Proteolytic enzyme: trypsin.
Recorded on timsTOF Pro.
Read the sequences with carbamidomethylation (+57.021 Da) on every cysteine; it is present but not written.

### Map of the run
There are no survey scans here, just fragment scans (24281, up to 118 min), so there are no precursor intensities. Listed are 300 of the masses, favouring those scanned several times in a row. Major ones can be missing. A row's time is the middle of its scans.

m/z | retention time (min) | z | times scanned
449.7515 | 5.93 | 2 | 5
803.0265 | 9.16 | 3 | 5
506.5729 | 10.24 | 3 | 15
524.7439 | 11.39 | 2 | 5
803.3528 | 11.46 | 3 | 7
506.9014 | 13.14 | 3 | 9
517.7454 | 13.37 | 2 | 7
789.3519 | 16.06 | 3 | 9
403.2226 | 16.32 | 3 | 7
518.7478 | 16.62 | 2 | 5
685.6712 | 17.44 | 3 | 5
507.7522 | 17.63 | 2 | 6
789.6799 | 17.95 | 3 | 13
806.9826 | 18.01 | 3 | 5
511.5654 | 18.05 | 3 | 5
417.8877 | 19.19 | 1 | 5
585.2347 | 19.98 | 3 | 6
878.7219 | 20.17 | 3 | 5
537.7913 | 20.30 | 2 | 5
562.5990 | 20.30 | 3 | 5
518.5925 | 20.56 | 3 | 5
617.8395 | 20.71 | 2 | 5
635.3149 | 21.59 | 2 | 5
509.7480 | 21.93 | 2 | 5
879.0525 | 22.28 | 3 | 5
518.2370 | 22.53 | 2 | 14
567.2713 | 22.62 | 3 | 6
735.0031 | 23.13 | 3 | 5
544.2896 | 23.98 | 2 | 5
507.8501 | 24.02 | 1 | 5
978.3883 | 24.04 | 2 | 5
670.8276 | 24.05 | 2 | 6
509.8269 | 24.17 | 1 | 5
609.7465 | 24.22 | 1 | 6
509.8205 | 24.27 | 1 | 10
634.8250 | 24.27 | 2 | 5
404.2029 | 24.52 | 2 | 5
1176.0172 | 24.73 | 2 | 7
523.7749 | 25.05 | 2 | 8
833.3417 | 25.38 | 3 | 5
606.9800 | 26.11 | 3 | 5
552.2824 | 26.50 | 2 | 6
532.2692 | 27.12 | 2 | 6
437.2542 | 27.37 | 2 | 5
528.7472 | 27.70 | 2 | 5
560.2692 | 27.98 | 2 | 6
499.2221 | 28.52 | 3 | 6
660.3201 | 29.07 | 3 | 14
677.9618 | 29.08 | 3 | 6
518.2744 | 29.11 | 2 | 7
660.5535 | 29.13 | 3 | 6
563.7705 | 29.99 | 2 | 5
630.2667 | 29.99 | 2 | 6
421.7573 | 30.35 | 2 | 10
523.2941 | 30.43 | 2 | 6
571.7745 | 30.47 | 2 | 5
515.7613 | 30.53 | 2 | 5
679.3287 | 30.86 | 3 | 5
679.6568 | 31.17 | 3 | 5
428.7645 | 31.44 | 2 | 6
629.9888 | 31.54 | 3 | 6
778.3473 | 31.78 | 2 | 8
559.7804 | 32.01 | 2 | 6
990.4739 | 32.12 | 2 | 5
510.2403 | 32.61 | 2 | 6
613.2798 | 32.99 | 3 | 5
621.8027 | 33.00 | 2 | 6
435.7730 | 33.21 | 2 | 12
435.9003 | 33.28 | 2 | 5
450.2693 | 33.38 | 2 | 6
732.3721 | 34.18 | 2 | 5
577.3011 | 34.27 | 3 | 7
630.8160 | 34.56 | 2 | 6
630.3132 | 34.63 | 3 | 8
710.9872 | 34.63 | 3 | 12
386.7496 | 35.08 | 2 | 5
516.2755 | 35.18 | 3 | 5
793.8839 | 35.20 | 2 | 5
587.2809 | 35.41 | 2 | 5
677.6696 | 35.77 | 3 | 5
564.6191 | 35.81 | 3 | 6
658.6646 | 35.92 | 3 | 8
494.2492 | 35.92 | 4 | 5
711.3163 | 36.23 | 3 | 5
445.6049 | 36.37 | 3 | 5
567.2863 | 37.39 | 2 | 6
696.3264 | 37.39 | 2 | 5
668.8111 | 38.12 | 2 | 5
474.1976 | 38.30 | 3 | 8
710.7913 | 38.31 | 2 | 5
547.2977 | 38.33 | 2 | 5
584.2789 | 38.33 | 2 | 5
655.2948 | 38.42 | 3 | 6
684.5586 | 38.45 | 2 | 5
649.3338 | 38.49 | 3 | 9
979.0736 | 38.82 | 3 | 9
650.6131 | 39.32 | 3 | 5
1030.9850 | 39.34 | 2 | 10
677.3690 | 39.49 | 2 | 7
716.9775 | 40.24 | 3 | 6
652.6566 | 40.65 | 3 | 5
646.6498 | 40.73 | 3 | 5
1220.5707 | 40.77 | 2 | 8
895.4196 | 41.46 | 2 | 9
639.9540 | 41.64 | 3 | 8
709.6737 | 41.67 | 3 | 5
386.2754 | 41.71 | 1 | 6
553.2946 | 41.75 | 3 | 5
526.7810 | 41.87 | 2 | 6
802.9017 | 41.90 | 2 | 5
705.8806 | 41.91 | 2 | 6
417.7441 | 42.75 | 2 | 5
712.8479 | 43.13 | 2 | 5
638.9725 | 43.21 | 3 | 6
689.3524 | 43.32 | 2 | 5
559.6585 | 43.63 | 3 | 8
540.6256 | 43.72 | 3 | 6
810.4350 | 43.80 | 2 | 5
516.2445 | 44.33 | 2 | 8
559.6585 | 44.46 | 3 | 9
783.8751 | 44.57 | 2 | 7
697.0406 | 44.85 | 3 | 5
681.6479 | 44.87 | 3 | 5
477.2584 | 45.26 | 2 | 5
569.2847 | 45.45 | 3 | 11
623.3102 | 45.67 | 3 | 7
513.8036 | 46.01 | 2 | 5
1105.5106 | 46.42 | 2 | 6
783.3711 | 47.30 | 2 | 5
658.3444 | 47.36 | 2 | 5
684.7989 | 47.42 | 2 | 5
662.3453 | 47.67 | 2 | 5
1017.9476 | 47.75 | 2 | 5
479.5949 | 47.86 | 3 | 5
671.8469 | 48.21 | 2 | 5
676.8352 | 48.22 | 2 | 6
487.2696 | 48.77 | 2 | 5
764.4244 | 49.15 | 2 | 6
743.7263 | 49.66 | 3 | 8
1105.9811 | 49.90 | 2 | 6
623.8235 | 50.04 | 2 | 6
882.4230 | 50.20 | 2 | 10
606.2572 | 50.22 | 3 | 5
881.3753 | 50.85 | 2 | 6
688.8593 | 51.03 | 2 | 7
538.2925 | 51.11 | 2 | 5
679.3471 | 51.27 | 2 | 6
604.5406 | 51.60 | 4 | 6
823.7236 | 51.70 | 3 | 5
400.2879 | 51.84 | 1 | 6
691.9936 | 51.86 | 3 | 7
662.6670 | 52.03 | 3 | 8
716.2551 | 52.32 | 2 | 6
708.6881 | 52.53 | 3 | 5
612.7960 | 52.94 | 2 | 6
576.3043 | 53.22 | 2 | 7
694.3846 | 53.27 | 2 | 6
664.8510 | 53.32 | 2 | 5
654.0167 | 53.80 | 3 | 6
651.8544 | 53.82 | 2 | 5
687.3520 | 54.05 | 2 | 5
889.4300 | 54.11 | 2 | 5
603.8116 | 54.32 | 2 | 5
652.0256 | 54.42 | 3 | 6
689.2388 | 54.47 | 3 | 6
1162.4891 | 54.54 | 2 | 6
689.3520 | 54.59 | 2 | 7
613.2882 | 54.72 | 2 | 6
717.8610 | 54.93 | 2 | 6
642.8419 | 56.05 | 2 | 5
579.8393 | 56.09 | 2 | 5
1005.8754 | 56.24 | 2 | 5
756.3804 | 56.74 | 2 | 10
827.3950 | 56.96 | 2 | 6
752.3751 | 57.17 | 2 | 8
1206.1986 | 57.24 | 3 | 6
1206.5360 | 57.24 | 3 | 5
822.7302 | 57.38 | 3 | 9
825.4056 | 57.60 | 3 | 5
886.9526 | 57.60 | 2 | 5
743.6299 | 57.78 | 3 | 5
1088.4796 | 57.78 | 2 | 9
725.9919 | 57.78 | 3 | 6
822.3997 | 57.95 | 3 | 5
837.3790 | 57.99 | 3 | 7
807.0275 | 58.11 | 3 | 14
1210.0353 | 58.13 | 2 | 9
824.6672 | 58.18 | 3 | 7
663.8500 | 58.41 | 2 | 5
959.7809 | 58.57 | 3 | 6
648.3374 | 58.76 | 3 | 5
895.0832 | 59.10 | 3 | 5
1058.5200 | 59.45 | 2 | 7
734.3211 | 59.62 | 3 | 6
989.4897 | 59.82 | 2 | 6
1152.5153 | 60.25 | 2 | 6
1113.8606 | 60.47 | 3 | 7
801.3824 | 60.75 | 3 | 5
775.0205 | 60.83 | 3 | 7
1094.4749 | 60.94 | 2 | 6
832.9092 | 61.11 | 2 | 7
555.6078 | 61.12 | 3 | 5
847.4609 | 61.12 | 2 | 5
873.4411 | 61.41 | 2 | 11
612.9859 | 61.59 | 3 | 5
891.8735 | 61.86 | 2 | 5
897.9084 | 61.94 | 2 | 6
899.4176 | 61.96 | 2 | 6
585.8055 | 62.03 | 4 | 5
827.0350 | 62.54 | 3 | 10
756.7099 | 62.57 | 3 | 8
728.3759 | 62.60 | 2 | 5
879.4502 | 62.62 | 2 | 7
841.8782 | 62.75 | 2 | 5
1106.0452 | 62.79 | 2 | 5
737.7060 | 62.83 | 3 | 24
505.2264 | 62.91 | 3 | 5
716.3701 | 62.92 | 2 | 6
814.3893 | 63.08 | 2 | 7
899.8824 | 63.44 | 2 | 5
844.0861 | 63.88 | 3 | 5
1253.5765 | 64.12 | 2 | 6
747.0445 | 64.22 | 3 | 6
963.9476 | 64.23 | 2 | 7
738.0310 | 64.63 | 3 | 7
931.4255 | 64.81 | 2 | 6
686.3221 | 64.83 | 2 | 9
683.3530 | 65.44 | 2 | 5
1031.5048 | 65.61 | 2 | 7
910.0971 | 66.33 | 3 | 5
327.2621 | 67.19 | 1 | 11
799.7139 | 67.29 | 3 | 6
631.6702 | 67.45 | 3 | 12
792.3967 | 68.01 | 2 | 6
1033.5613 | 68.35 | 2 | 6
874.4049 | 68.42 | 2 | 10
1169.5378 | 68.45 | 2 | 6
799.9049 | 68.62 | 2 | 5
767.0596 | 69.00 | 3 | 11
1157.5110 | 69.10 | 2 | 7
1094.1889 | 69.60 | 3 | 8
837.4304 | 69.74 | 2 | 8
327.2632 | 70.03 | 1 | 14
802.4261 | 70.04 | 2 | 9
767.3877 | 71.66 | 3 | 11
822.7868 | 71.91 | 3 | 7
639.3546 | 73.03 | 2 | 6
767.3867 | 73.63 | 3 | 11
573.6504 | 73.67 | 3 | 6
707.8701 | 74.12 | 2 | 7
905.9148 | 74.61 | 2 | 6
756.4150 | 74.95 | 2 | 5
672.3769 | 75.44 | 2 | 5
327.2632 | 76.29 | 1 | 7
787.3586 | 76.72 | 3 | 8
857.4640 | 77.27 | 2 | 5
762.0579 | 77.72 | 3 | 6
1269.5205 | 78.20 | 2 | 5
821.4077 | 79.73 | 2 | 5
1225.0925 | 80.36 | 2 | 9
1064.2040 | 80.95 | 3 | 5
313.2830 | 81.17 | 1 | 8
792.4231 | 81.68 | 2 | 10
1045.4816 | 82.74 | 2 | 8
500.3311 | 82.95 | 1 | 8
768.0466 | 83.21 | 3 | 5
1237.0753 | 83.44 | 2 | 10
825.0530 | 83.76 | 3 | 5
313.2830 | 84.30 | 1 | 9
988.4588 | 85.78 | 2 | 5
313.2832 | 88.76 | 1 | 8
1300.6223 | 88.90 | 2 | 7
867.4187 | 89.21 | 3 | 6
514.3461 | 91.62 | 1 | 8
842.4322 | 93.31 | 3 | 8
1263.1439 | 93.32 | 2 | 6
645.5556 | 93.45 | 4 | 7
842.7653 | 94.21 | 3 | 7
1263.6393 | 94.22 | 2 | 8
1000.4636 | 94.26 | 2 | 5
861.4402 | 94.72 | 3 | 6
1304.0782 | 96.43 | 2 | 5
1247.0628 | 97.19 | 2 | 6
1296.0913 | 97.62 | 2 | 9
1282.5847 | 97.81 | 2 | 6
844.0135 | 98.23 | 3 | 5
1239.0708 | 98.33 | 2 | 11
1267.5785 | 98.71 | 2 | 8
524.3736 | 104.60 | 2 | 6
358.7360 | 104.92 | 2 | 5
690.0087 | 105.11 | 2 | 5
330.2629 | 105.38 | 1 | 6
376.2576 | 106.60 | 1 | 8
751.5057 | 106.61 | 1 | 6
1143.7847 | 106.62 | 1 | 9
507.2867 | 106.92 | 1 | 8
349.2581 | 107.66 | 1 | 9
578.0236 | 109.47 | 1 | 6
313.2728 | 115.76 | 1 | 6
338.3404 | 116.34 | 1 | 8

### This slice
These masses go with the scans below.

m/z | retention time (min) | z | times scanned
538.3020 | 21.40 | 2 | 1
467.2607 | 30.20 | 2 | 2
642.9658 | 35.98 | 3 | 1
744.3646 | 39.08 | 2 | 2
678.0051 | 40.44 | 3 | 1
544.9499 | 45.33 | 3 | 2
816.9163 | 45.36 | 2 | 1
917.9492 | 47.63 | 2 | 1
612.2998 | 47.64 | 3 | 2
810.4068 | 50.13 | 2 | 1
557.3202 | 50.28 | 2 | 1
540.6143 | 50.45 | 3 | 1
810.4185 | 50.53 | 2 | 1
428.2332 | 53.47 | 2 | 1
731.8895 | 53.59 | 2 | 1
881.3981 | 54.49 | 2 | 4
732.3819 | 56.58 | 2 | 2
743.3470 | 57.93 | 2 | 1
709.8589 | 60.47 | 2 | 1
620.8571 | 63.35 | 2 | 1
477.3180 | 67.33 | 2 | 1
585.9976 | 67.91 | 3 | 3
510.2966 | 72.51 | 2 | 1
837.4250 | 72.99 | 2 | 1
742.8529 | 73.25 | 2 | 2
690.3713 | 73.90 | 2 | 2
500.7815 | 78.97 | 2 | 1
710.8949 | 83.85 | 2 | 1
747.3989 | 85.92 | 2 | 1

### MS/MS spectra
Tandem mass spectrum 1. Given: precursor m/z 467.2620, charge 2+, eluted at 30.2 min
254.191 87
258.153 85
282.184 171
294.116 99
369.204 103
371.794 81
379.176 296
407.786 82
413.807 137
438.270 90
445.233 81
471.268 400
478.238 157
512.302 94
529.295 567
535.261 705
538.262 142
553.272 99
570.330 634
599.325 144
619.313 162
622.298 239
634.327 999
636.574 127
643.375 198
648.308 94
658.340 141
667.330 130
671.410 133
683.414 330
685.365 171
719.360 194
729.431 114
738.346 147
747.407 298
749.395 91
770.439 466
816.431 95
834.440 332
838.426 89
Plausible peptides:
* VSIVGVGM[Oxidation]R - high
Marked peaks: 258.153 -> y2-CH4SO | 379.176 -> y3 | 438.270 -> b5-H2O | 478.238 -> y4 | 535.261 -> y5 | 570.330 -> y6-CH4SO | 634.327 -> y6 | 683.414 -> y7-CH4SO | 747.407 -> y7 | 770.439 -> y8-CH4SO | 816.431 -> y8-H2O | 834.440 -> y8

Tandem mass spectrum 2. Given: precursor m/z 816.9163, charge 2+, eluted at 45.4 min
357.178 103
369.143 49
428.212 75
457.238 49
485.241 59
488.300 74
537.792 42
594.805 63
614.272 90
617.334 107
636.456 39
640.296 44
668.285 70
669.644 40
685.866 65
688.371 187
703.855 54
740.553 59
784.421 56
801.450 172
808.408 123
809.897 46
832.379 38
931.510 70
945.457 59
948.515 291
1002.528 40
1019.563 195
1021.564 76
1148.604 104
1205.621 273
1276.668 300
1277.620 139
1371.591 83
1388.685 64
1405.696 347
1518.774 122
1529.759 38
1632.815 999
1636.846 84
Plausible peptides:
* NLEAGEAFLAENAKR - high
Marked peaks: 357.178 -> b3 | 428.212 -> b4 | 457.238 -> a5 | 485.241 -> b5 | 488.300 -> y4 | 594.805 -> y11-NH3++ | 614.272 -> b6 | 617.334 -> y5 | 668.285 -> b7-NH3 | 688.371 -> y6 | 784.421 -> y7-NH3 | 801.450 -> y7 | 808.408 -> parent-NH3++ | 832.379 -> b8 | 931.510 -> y8-NH3 | 945.457 -> b9 | 948.515 -> y8 | 1002.528 -> y9-NH3 | 1019.563 -> y9 | 1148.604 -> y10 | 1205.621 -> y11 | 1276.668 -> y12 | 1388.685 -> y13-NH3 | 1405.696 -> y13 | 1518.774 -> y14

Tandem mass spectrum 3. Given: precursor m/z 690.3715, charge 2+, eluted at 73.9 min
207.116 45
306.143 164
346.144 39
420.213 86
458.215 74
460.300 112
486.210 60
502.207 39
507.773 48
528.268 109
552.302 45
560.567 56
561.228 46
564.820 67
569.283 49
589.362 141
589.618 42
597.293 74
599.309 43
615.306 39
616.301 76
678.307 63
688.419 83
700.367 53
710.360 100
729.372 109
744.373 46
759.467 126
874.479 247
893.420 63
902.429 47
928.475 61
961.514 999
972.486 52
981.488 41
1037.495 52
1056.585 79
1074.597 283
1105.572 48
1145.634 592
Plausible peptides:
* AYAISDAVEILSK - high
Marked peaks: 306.143 -> b3 | 688.419 -> y6 | 874.479 -> y8 | 961.514 -> y9 | 1056.585 -> y10-H2O | 1074.597 -> y10 | 1145.634 -> y11

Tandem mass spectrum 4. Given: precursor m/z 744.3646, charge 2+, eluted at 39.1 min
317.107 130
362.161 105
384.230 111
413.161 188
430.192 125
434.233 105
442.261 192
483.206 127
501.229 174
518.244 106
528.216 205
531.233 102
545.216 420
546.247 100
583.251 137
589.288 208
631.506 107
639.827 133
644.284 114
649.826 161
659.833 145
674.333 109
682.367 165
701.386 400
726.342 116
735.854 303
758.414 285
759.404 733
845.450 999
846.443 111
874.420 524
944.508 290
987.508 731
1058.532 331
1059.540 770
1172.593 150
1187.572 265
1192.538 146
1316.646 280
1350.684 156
Plausible peptides:
* TAQEALDGLAGAQDK - fairly high
Marked peaks: 413.161 -> b4-NH3 | 430.192 -> b4 | 501.229 -> b5 | 518.244 -> y5 | 589.288 -> y6 | 649.826 -> y13-NH3++ | 735.854 -> parent-NH3++ | 759.404 -> y8 | 874.420 -> y9 | 987.508 -> y10 | 1058.532 -> y11 | 1187.572 -> y12

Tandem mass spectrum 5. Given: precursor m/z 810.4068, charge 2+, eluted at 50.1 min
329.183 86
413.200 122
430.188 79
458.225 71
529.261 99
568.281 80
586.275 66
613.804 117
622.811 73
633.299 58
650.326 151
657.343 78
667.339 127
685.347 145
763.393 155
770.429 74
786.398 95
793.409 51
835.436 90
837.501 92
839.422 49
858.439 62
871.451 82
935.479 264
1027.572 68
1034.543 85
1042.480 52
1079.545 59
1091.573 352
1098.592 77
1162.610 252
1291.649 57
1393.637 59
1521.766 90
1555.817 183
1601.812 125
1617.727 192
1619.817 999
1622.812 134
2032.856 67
Plausible peptides:
* VAGTEAGVTALQM[Oxidation]DIK - high
Marked peaks: 329.183 -> b4 | 458.225 -> b5 | 529.261 -> b6 | 568.281 -> b7-H2O | 586.275 -> b7 | 633.299 -> y5-NH3 | 650.326 -> y5 | 667.339 -> b8-H2O | 685.347 -> b8 | 763.393 -> y6 | 786.398 -> b9 | 839.422 -> b10-H2O | 935.479 -> y8 | 1027.572 -> y10-CH4SO | 1034.543 -> y9 | 1091.573 -> y10 | 1098.592 -> b12 | 1162.610 -> y11 | 1291.649 -> y12 | 1619.817 -> parent

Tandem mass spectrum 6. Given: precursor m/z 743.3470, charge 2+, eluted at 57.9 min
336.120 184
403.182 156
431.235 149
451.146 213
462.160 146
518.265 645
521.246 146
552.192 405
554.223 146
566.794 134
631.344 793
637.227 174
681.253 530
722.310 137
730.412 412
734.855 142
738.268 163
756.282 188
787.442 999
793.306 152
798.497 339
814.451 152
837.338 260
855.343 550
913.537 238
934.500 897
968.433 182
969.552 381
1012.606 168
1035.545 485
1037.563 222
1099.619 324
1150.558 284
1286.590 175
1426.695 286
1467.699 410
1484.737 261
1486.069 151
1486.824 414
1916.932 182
Plausible peptides:
* DGYDTFGVISAQGR - high
Marked peaks: 336.120 -> b3 | 431.235 -> y4 | 451.146 -> b4 | 518.265 -> y5 | 552.192 -> b5 | 566.794 -> y11-H2O++ | 631.344 -> y6 | 681.253 -> b6-H2O | 730.412 -> y7 | 738.268 -> b7-H2O | 756.282 -> b7 | 787.442 -> y8 | 837.338 -> b8-H2O | 855.343 -> b8 | 934.500 -> y9 | 968.433 -> b9 | 1035.545 -> y10

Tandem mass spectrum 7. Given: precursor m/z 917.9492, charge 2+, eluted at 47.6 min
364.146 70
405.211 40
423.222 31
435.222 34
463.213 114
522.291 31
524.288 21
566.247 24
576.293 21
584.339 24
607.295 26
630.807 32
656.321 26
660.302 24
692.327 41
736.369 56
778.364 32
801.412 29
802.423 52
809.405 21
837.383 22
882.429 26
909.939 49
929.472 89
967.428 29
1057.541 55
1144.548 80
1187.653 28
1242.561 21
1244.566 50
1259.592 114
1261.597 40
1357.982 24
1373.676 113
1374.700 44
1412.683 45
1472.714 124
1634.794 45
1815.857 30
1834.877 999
Plausible peptides:
* AEYVIDSQGAHAAVEFK - high
Marked peaks: 364.146 -> b3 | 405.211 -> y3-H2O | 423.222 -> y3 | 435.222 -> a4 | 463.213 -> b4 | 522.291 -> y4 | 576.293 -> b5 | 736.369 -> y14++ | 778.364 -> b7 | 801.412 -> y7 | 809.405 -> y15-NH3++ | 882.429 -> y16++ | 929.472 -> y9 | 1057.541 -> y10 | 1144.548 -> y11 | 1242.561 -> b12 | 1259.592 -> y12 | 1412.683 -> b14 | 1634.794 -> y15 | 1834.877 -> parent

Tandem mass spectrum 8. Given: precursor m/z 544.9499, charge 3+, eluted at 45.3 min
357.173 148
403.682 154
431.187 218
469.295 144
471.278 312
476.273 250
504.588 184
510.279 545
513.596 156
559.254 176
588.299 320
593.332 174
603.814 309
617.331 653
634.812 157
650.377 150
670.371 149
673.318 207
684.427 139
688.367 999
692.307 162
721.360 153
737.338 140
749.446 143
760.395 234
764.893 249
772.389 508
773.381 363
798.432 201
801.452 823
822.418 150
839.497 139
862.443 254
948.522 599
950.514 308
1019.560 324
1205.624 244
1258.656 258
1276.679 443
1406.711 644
Same neutral mass as scan 2, in a different charge state and at about the same time. Shared peaks include that scan's b3, y5, y6, y7, y8, y9, y11 and y12.
Plausible peptides:
* NLEAGEAFLAENAKR - high
Marked peaks: 357.173 -> b3 | 510.279 -> y9++ | 617.331 -> y5 | 670.371 -> y6-H2O | 688.367 -> y6 | 721.360 -> b14-NH3++ | 801.452 -> y7 | 948.522 -> y8 | 1019.560 -> y9 | 1205.624 -> y11 | 1258.656 -> y12-H2O | 1276.679 -> y12

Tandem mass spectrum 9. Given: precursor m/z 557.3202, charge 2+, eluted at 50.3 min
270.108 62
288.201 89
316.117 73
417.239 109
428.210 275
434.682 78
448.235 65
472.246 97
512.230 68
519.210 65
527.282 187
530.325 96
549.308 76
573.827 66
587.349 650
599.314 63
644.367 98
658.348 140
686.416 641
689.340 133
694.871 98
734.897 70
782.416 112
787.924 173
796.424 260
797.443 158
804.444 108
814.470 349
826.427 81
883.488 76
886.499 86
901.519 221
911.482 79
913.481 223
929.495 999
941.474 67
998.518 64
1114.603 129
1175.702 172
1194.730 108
Plausible peptides:
* ALDQVGLEIR - high
Marked peaks: 288.201 -> y2 | 417.239 -> y3 | 428.210 -> b4 | 527.282 -> b5 | 530.325 -> y4 | 587.349 -> y5 | 686.416 -> y6 | 797.443 -> y7-NH3 | 814.470 -> y7 | 826.427 -> b8 | 911.482 -> y8-H2O | 929.495 -> y8

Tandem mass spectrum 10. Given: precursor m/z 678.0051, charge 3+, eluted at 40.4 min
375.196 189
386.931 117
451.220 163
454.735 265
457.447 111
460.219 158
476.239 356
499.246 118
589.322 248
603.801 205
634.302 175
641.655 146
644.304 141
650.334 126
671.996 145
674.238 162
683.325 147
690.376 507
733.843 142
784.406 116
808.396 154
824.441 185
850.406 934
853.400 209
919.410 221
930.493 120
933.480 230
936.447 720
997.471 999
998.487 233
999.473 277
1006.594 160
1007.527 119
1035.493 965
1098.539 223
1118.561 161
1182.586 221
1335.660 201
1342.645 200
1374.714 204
Plausible peptides:
* ITHNPSTGQVFCTLTNNK - high
Marked peaks: 375.196 -> y3 | 460.219 -> b9-NH3++ | 476.239 -> y4 | 499.246 -> y8++ | 589.322 -> y5 | 603.801 -> y10-H2O++ | 650.334 -> b6 | 671.996 -> parent-H2O+++ | 683.325 -> y12-NH3++ | 690.376 -> y6 | 808.396 -> b8 | 850.406 -> y7 | 919.410 -> b9-NH3 | 936.447 -> b9 | 997.471 -> y8 | 1182.586 -> b11 | 1342.645 -> b12

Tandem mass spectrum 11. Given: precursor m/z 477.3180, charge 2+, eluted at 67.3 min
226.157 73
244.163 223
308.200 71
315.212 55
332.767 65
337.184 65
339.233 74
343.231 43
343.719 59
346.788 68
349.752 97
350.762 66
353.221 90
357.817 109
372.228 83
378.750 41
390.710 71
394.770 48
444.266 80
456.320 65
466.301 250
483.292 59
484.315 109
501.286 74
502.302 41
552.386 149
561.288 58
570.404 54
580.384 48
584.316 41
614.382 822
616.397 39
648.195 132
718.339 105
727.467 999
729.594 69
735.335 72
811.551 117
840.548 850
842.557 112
Plausible peptides:
* ILLLGSLPK - medium
Marked peaks: 226.157 -> y2-H2O | 244.163 -> y2 | 483.292 -> y5-H2O | 614.382 -> y6 | 727.467 -> y7 | 840.548 -> y8

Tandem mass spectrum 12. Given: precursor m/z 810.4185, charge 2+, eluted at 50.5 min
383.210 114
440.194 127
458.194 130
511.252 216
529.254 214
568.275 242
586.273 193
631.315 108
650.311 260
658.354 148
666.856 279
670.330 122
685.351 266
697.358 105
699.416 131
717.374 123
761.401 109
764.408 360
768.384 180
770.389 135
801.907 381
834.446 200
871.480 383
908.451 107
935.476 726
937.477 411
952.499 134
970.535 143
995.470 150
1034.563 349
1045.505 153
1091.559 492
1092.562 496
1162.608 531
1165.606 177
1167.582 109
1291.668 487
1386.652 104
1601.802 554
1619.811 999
Same precursor as scan 5 and at about the same time. Recurring here: that scan's b7, b8, y5, y8, y9, y10, y11 and y12.
Plausible peptides:
* VAGTEAGVTALQM[Oxidation]DIK - fairly high
Marked peaks: 511.252 -> b6-H2O | 529.254 -> b6 | 568.275 -> b7-H2O | 586.273 -> b7 | 650.311 -> y5 | 685.351 -> b8 | 768.384 -> b9-H2O | 801.907 -> parent-NH3++ | 834.446 -> y7 | 871.480 -> y8-CH4SO | 935.476 -> y8 | 952.499 -> b11-H2O | 970.535 -> b11 | 1034.563 -> y9 | 1091.559 -> y10 | 1092.562 -> y10 isotope | 1162.608 -> y11 | 1291.668 -> y12

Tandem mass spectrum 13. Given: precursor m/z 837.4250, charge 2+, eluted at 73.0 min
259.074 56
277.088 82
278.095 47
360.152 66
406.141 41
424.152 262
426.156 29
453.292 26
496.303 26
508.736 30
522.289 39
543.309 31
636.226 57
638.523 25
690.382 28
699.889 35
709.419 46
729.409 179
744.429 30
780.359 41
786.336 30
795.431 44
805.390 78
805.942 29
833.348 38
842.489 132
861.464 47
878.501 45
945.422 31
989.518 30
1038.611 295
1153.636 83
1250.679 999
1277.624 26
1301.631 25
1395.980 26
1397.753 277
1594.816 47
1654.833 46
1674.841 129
Plausible peptides:
* M[Oxidation]EFPDPVISVAVEPK - high
Marked peaks: 259.074 -> b2-H2O | 360.152 -> b3-CH4SO | 406.141 -> b3-H2O | 424.152 -> b3 | 522.289 -> PDPVI internal | 543.309 -> y5 | 636.226 -> b5 | 690.382 -> y13-H2O++ | 729.409 -> y7 | 842.489 -> y8 | 945.422 -> b8 | 1038.611 -> y10 | 1153.636 -> y11 | 1250.679 -> y12 | 1301.631 -> b12 | 1397.753 -> y13

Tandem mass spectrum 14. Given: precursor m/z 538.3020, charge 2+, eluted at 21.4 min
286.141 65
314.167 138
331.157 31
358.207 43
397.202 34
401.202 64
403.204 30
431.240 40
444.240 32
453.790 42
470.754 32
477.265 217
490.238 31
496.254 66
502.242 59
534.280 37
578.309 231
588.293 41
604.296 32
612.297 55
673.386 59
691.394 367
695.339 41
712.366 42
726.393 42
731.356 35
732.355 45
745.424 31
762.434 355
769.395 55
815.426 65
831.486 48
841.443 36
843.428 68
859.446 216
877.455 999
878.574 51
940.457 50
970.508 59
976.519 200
Plausible peptides:
* VVDALTTQTK - high
Marked peaks: 314.167 -> b3 | 331.157 -> TTQ internal | 358.207 -> y3-H2O | 401.202 -> DALT internal | 444.240 -> LTTQ internal | 477.265 -> y4 | 578.309 -> y5 | 673.386 -> y6-H2O | 691.394 -> y6 | 762.434 -> y7 | 859.446 -> y8-H2O | 877.455 -> y8 | 976.519 -> y9

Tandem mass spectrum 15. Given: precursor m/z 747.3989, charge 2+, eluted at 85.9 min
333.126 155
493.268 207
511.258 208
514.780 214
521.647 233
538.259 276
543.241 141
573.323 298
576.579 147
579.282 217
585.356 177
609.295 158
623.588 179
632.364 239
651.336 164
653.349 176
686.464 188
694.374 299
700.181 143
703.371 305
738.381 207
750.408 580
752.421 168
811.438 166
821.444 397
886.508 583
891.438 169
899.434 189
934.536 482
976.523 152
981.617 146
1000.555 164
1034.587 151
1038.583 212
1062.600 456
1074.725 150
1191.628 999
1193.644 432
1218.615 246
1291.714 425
Plausible peptides:
* GLLDTIHALQEVNA - fairly high
Marked peaks: 543.241 -> y5-NH3 | 738.381 -> parent-H2O++ | 750.408 -> b7 | 821.444 -> b8 | 934.536 -> b9 | 976.523 -> y9-H2O | 1034.587 -> a10 | 1062.600 -> b10 | 1191.628 -> b11

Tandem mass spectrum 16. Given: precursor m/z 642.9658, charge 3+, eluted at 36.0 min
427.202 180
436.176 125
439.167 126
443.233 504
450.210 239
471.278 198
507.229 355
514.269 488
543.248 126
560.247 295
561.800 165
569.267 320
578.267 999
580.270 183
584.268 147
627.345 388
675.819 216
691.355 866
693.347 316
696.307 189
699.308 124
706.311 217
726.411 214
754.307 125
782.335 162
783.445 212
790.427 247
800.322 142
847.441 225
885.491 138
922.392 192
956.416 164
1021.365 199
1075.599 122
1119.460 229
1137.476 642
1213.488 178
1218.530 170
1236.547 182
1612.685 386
Plausible peptides:
* VYM[Oxidation]QPASEGTGVIAGGAM[Oxidation]R - fairly high
Marked peaks: 443.233 -> y5-CH4SO | 450.210 -> y4 | 507.229 -> y5 | 514.269 -> y6-CH4SO | 578.267 -> y6 | 691.355 -> y7 | 706.311 -> b6 | 783.445 -> y9-CH4SO | 790.427 -> y8 | 847.441 -> y9 | 922.392 -> b8 | 1119.460 -> b11-H2O | 1137.476 -> b11 | 1218.530 -> b12-H2O | 1236.547 -> b12

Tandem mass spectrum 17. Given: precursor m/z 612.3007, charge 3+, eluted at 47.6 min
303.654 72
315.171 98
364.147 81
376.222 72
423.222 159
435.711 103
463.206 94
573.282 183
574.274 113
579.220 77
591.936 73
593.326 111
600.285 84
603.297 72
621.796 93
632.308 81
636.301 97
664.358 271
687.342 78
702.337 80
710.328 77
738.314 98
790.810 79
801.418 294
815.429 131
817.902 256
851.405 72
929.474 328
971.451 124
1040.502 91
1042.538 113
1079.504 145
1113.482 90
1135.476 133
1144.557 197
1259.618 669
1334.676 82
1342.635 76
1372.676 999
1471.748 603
The same neutral mass as scan 7, in a different charge state and at about the same time. Recurring here: that scan's b3, b4, y3, y7, y9, y11 and y12.
Plausible peptides:
* AEYVIDSQGAHAAVEFK - high
Marked peaks: 364.147 -> b3 | 376.222 -> YVI internal | 423.222 -> y3 | 463.206 -> b4 | 593.326 -> y5 | 621.796 -> b12++ | 664.358 -> y6 | 801.418 -> y7 | 817.902 -> y15++ | 929.474 -> y9 | 1040.502 -> y10-NH3 | 1144.557 -> y11 | 1259.618 -> y12 | 1372.676 -> y13 | 1471.748 -> y14

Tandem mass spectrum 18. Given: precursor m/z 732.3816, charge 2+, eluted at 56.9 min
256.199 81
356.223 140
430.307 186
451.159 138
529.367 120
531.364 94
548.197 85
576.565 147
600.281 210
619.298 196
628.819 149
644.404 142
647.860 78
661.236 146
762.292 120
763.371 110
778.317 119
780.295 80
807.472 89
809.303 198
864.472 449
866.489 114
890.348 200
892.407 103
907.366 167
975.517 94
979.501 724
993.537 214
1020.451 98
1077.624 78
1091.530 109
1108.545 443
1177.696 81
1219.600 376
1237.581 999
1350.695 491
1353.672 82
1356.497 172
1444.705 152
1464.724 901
Plausible peptides:
* IIEEN[Deamidated]GYDVVLAK - high
Marked peaks: 356.223 -> b3 | 430.307 -> y4 | 529.367 -> y5 | 600.281 -> b5 | 619.298 -> y11++ | 644.404 -> y6 | 807.472 -> y7 | 864.472 -> y8 | 979.501 -> y9 | 1091.530 -> y10-NH3 | 1108.545 -> y10 | 1219.600 -> y11-H2O | 1237.581 -> y11 | 1350.695 -> y12

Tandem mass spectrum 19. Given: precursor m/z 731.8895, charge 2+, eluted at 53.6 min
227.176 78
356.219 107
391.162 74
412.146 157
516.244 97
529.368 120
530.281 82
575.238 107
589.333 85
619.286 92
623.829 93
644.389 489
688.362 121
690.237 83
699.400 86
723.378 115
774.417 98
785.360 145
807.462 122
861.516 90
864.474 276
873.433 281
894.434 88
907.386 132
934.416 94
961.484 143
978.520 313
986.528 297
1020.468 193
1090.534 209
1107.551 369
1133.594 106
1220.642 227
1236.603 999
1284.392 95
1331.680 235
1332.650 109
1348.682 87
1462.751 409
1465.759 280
Compared with scan 18, this peptide measures about 0.98 Da lighter. Recurring here: that scan's b3, y5, y6, y7 and y8. Moved by the same mass: that scan's y9 to 978.520, y10 to 1107.551, y11 to 1236.603.
Plausible peptides:
* IIEENGYDVVLAK - high
Marked peaks: 227.176 -> b2 | 356.219 -> b3 | 529.368 -> y5 | 644.389 -> y6 | 723.378 -> parent-NH3++ | 807.462 -> y7 | 864.474 -> y8 | 934.416 -> b8 | 961.484 -> y9-NH3 | 978.520 -> y9 | 1090.534 -> y10-NH3 | 1107.551 -> y10 | 1236.603 -> y11 | 1331.680 -> y12-H2O | 1332.650 -> y12-NH3

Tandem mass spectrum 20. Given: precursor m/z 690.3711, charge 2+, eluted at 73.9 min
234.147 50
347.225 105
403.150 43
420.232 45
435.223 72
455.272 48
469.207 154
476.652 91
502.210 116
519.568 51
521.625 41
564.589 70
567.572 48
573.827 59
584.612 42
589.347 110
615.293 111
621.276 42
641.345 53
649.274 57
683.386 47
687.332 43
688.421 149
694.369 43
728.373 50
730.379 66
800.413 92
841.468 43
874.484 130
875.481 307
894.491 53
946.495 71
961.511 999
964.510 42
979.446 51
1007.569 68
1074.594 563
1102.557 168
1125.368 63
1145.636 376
Same precursor as scan 3 and at about the same time. The peaks in common include scan 3's y6, y8, y9, y10 and y11.
Plausible peptides:
* AYAISDAVEILSK - high
Marked peaks: 234.147 -> y2 | 347.225 -> y3 | 435.223 -> YAIS internal | 589.347 -> y5 | 621.276 -> b6 | 688.421 -> y6 | 874.484 -> y8 | 961.511 -> y9 | 1074.594 -> y10 | 1145.636 -> y11

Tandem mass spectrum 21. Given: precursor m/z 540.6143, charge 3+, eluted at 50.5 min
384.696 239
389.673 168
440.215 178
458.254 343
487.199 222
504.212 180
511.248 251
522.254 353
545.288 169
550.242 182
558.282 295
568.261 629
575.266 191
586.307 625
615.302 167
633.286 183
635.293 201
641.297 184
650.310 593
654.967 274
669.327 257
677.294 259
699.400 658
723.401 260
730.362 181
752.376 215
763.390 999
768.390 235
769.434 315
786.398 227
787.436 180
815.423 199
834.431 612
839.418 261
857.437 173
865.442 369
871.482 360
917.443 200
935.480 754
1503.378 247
Same neutral mass as scan 12, in a different charge state and at about the same time. Recurring here: scan 12's y5, y7 and y8.
Plausible peptides:
* VAGTEAGVTALQM[Oxidation]DIK - fairly high
Marked peaks: 440.215 -> b5-H2O | 458.254 -> y4-CH4SO | 511.248 -> b6-H2O | 522.254 -> y4 | 568.261 -> b7-H2O | 633.286 -> y5-NH3 | 650.310 -> y5 | 699.400 -> y6-CH4SO | 752.376 -> y15-NH3++ | 763.390 -> y6 | 768.390 -> b9-H2O | 786.398 -> b9 | 834.431 -> y7 | 839.418 -> b10-H2O | 857.437 -> b10 | 871.482 -> y8-CH4SO | 935.480 -> y8

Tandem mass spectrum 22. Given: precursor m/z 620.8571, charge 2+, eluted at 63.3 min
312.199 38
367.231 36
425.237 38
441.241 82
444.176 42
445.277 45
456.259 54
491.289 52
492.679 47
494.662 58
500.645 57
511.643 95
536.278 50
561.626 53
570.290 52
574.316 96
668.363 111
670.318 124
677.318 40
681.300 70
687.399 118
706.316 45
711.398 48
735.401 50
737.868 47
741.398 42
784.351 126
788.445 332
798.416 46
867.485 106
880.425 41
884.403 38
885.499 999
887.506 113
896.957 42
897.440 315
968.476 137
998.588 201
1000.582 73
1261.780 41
Plausible peptides:
* ELLPTLEQVAK - high
Marked peaks: 445.277 -> y4 | 574.316 -> y5 | 687.399 -> y6 | 788.445 -> y7 | 867.485 -> y8-H2O | 885.499 -> y8 | 998.588 -> y9

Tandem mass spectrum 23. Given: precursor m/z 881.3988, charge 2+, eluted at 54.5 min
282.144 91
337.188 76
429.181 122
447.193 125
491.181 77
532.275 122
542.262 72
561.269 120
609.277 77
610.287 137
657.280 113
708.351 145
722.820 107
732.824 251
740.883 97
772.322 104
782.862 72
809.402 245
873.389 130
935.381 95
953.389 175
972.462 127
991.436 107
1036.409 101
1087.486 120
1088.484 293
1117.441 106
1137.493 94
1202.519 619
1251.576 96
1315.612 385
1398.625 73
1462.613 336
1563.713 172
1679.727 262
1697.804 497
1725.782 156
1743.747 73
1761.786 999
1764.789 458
Plausible peptides:
* EAVM[Oxidation]IDDYTVDM[Oxidation]VTK - fairly high
Marked peaks: 282.144 -> b3-H2O | 429.181 -> b4-H2O | 447.193 -> b4 | 491.181 -> M[Oxidation]IDD internal | 542.262 -> b5-H2O | 609.277 -> y5 | 657.280 -> b6-H2O | 708.351 -> y6 | 722.820 -> y12-H2O++ | 772.322 -> b7-H2O | 809.402 -> y7 | 935.381 -> b8-H2O | 953.389 -> b8 | 972.462 -> y8 | 1036.409 -> b9-H2O | 1087.486 -> y9 | 1202.519 -> y10 | 1315.612 -> y11 | 1462.613 -> y12 | 1761.786 -> parent

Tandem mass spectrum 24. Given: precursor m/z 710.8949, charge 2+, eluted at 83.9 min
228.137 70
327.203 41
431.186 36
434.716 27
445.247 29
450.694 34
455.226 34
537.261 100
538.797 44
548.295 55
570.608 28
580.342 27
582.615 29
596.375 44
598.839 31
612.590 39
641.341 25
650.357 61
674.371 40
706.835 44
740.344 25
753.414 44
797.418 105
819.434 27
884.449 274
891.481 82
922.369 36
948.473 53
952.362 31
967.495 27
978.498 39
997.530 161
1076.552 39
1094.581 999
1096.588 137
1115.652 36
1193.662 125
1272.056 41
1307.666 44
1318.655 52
Plausible peptides:
* INVPISFINFEK - high
Marked peaks: 228.137 -> b2 | 327.203 -> b3 | 445.247 -> PISF internal | 537.261 -> y4 | 538.797 -> y9-H2O++ | 650.357 -> y5 | 797.418 -> y6 | 884.449 -> y7 | 997.530 -> y8 | 1094.581 -> y9 | 1193.662 -> y10

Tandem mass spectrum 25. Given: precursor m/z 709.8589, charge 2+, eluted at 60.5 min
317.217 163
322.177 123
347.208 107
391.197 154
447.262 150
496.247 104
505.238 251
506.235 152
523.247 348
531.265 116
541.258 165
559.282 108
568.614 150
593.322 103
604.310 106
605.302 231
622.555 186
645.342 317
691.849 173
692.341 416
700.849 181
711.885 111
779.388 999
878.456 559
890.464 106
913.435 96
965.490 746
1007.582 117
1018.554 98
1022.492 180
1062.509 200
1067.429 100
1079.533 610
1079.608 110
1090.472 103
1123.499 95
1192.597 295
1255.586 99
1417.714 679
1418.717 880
Plausible peptides:
* EPINSVADFEGLK - high
Marked peaks: 317.217 -> y3 | 322.177 -> b3-H2O | 523.247 -> b5-H2O | 531.265 -> y10-H2O++ | 541.258 -> b5 | 593.322 -> y5 | 645.342 -> y12++ | 700.849 -> parent-H2O++ | 779.388 -> y7 | 878.456 -> y8 | 965.490 -> y9 | 1062.509 -> y10-NH3 | 1079.533 -> y10 | 1192.597 -> y11 | 1255.586 -> b12-NH3

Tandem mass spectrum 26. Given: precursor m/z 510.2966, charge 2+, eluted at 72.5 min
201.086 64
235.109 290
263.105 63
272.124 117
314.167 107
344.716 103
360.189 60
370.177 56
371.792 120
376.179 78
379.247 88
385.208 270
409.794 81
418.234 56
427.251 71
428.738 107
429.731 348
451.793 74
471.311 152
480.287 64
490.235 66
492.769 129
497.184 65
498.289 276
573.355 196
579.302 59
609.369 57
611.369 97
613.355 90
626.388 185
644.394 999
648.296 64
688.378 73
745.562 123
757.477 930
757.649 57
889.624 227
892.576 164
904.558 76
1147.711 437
Plausible peptides:
* DFIAEAILK - fairly high
Marked peaks: 201.086 -> AE internal | 235.109 -> a2 | 263.105 -> b2 | 272.124 -> AEA internal | 379.247 -> y7++ | 385.208 -> IAEA internal | 573.355 -> y5 | 626.388 -> y6-H2O | 644.394 -> y6 | 757.477 -> y7 | 904.558 -> y8

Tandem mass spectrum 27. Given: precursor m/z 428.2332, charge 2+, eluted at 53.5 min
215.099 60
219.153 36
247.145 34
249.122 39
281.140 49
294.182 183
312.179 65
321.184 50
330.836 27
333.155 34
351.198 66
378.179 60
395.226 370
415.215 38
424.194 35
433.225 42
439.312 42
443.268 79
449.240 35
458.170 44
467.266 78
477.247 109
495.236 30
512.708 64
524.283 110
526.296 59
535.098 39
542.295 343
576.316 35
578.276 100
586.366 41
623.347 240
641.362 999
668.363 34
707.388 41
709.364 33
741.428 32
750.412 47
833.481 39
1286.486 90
Plausible peptides:
* DVVFTFK - high
Marked peaks: 215.099 -> b2 | 247.145 -> VF internal | 249.122 -> FT internal | 294.182 -> y2 | 312.179 -> y5-H2O++ | 321.184 -> y5++ | 395.226 -> y3 | 524.283 -> y4-H2O | 542.295 -> y4 | 623.347 -> y5-H2O | 641.362 -> y5

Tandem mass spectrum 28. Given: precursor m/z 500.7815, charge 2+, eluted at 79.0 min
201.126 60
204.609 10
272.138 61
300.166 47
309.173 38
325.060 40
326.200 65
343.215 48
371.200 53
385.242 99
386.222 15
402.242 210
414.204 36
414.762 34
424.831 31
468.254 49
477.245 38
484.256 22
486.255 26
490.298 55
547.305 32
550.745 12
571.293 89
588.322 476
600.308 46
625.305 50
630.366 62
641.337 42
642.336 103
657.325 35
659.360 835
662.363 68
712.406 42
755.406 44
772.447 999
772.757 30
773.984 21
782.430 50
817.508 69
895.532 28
Plausible peptides:
* DILAWLNR - high
Marked peaks: 201.126 -> a2 | 272.138 -> y2-NH3 | 402.242 -> y3 | 571.293 -> y4-NH3 | 588.322 -> y4 | 642.336 -> y5-NH3 | 659.360 -> y5 | 712.406 -> b6 | 755.406 -> y6-NH3 | 772.447 -> y6

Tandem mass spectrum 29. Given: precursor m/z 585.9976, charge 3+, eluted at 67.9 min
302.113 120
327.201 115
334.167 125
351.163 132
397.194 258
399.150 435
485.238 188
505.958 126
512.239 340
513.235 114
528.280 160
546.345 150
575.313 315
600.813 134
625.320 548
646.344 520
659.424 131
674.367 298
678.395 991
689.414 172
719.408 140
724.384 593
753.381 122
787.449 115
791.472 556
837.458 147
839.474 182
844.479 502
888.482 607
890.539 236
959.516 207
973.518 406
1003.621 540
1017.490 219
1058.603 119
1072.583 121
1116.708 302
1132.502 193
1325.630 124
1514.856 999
Plausible peptides:
* LQPGDEILVLPHVPTK - fairly high
Marked peaks: 327.201 -> y3-H2O | 399.150 -> PGDE internal | 625.320 -> PGDEIL internal | 678.395 -> y6 | 753.381 -> b7 | 791.472 -> y7 | 890.539 -> y8 | 1003.621 -> y9 | 1116.708 -> y10 | 1514.856 -> y14

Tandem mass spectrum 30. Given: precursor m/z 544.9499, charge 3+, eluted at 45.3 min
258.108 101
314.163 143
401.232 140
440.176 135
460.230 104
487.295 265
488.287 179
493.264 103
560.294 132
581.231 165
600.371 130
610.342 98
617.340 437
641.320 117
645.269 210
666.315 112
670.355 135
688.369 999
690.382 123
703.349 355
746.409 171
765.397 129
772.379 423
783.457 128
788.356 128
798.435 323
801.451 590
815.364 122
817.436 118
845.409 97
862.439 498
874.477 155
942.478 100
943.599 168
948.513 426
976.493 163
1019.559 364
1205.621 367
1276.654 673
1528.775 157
Same precursor as scan 8 and at about the same time. Recurring here: that scan's y5, y6, y7, y8, y9, y11 and y12.
Plausible peptides:
* NLEAGEAFLAENAKR - high
Marked peaks: 258.108 -> EAG internal | 401.232 -> y7++ | 488.287 -> y4 | 617.340 -> y5 | 670.355 -> y6-H2O | 688.369 -> y6 | 703.349 -> y13++ | 783.457 -> y7-H2O | 801.451 -> y7 | 815.364 -> b8-NH3 | 948.513 -> y8 | 1019.559 -> y9 | 1205.621 -> y11 | 1276.654 -> y12

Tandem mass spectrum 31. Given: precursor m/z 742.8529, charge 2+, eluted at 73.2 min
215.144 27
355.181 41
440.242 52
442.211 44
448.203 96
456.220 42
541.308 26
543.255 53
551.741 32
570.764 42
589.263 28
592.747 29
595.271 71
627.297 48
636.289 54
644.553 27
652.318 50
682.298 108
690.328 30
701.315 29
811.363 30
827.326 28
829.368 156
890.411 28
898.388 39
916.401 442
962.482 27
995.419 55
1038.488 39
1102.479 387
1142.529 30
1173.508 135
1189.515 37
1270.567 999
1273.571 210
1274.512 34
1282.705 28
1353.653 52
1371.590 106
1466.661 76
Plausible peptides:
* LTPAWSFSFGDEK - high
Marked peaks: 448.203 -> y4 | 456.220 -> TPAW internal | 551.741 -> y9++ | 595.271 -> y5 | 682.298 -> y6 | 811.363 -> y7-H2O | 829.368 -> y7 | 898.388 -> y8-H2O | 916.401 -> y8 | 1102.479 -> y9 | 1173.508 -> y10 | 1270.567 -> y11 | 1371.590 -> y12

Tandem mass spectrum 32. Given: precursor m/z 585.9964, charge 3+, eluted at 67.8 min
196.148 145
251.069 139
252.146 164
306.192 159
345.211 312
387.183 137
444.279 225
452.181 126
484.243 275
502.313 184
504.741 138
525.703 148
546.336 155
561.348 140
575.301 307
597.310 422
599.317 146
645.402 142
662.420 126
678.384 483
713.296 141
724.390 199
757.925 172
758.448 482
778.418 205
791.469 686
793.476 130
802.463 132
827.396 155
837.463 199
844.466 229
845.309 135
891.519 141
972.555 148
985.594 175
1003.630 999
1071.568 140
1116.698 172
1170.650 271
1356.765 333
Same precursor as scan 29 and at about the same time. The peaks in common include that scan's y6, y7, y9 and y10.
Plausible peptides:
* LQPGDEILVLPHVPTK - fairly high
Marked peaks: 345.211 -> y3 | 444.279 -> y4 | 502.313 -> y9++ | 678.384 -> y6 | 757.925 -> y14++ | 791.469 -> y7 | 985.594 -> y9-H2O | 1003.630 -> y9 | 1116.698 -> y10

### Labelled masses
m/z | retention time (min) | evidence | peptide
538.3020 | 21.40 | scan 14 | VVDALTTQTK
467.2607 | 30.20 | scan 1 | VSIVGVGM[Oxidation]R
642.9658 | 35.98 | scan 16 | VYM[Oxidation]QPASEGTGVIAGGAM[Oxidation]R
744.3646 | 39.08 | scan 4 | TAQEALDGLAGAQDK
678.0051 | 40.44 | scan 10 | ITHNPSTGQVFCTLTNNK
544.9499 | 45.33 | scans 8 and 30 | NLEAGEAFLAENAKR
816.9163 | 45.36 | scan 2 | NLEAGEAFLAENAKR
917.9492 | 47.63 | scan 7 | AEYVIDSQGAHAAVEFK
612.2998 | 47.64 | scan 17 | AEYVIDSQGAHAAVEFK
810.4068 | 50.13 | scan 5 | VAGTEAGVTALQM[Oxidation]DIK
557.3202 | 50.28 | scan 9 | ALDQVGLEIR
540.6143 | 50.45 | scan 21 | VAGTEAGVTALQM[Oxidation]DIK
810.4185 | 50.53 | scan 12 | VAGTEAGVTALQM[Oxidation]DIK
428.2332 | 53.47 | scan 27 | DVVFTFK
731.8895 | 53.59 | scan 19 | IIEENGYDVVLAK
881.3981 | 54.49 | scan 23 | EAVM[Oxidation]IDDYTVDM[Oxidation]VTK
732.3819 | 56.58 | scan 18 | IIEEN[Deamidated]GYDVVLAK
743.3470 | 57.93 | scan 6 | DGYDTFGVISAQGR
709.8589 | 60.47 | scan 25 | EPINSVADFEGLK
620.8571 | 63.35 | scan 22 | ELLPTLEQVAK
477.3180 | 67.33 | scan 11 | ILLLGSLPK (uncertain)
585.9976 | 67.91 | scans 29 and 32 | LQPGDEILVLPHVPTK
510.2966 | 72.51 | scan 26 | DFIAEAILK
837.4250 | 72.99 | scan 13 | M[Oxidation]EFPDPVISVAVEPK
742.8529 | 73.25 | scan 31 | LTPAWSFSFGDEK
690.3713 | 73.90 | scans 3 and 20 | AYAISDAVEILSK
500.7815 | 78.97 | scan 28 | DILAWLNR
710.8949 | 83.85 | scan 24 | INVPISFINFEK
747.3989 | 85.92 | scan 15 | GLLDTIHALQEVNA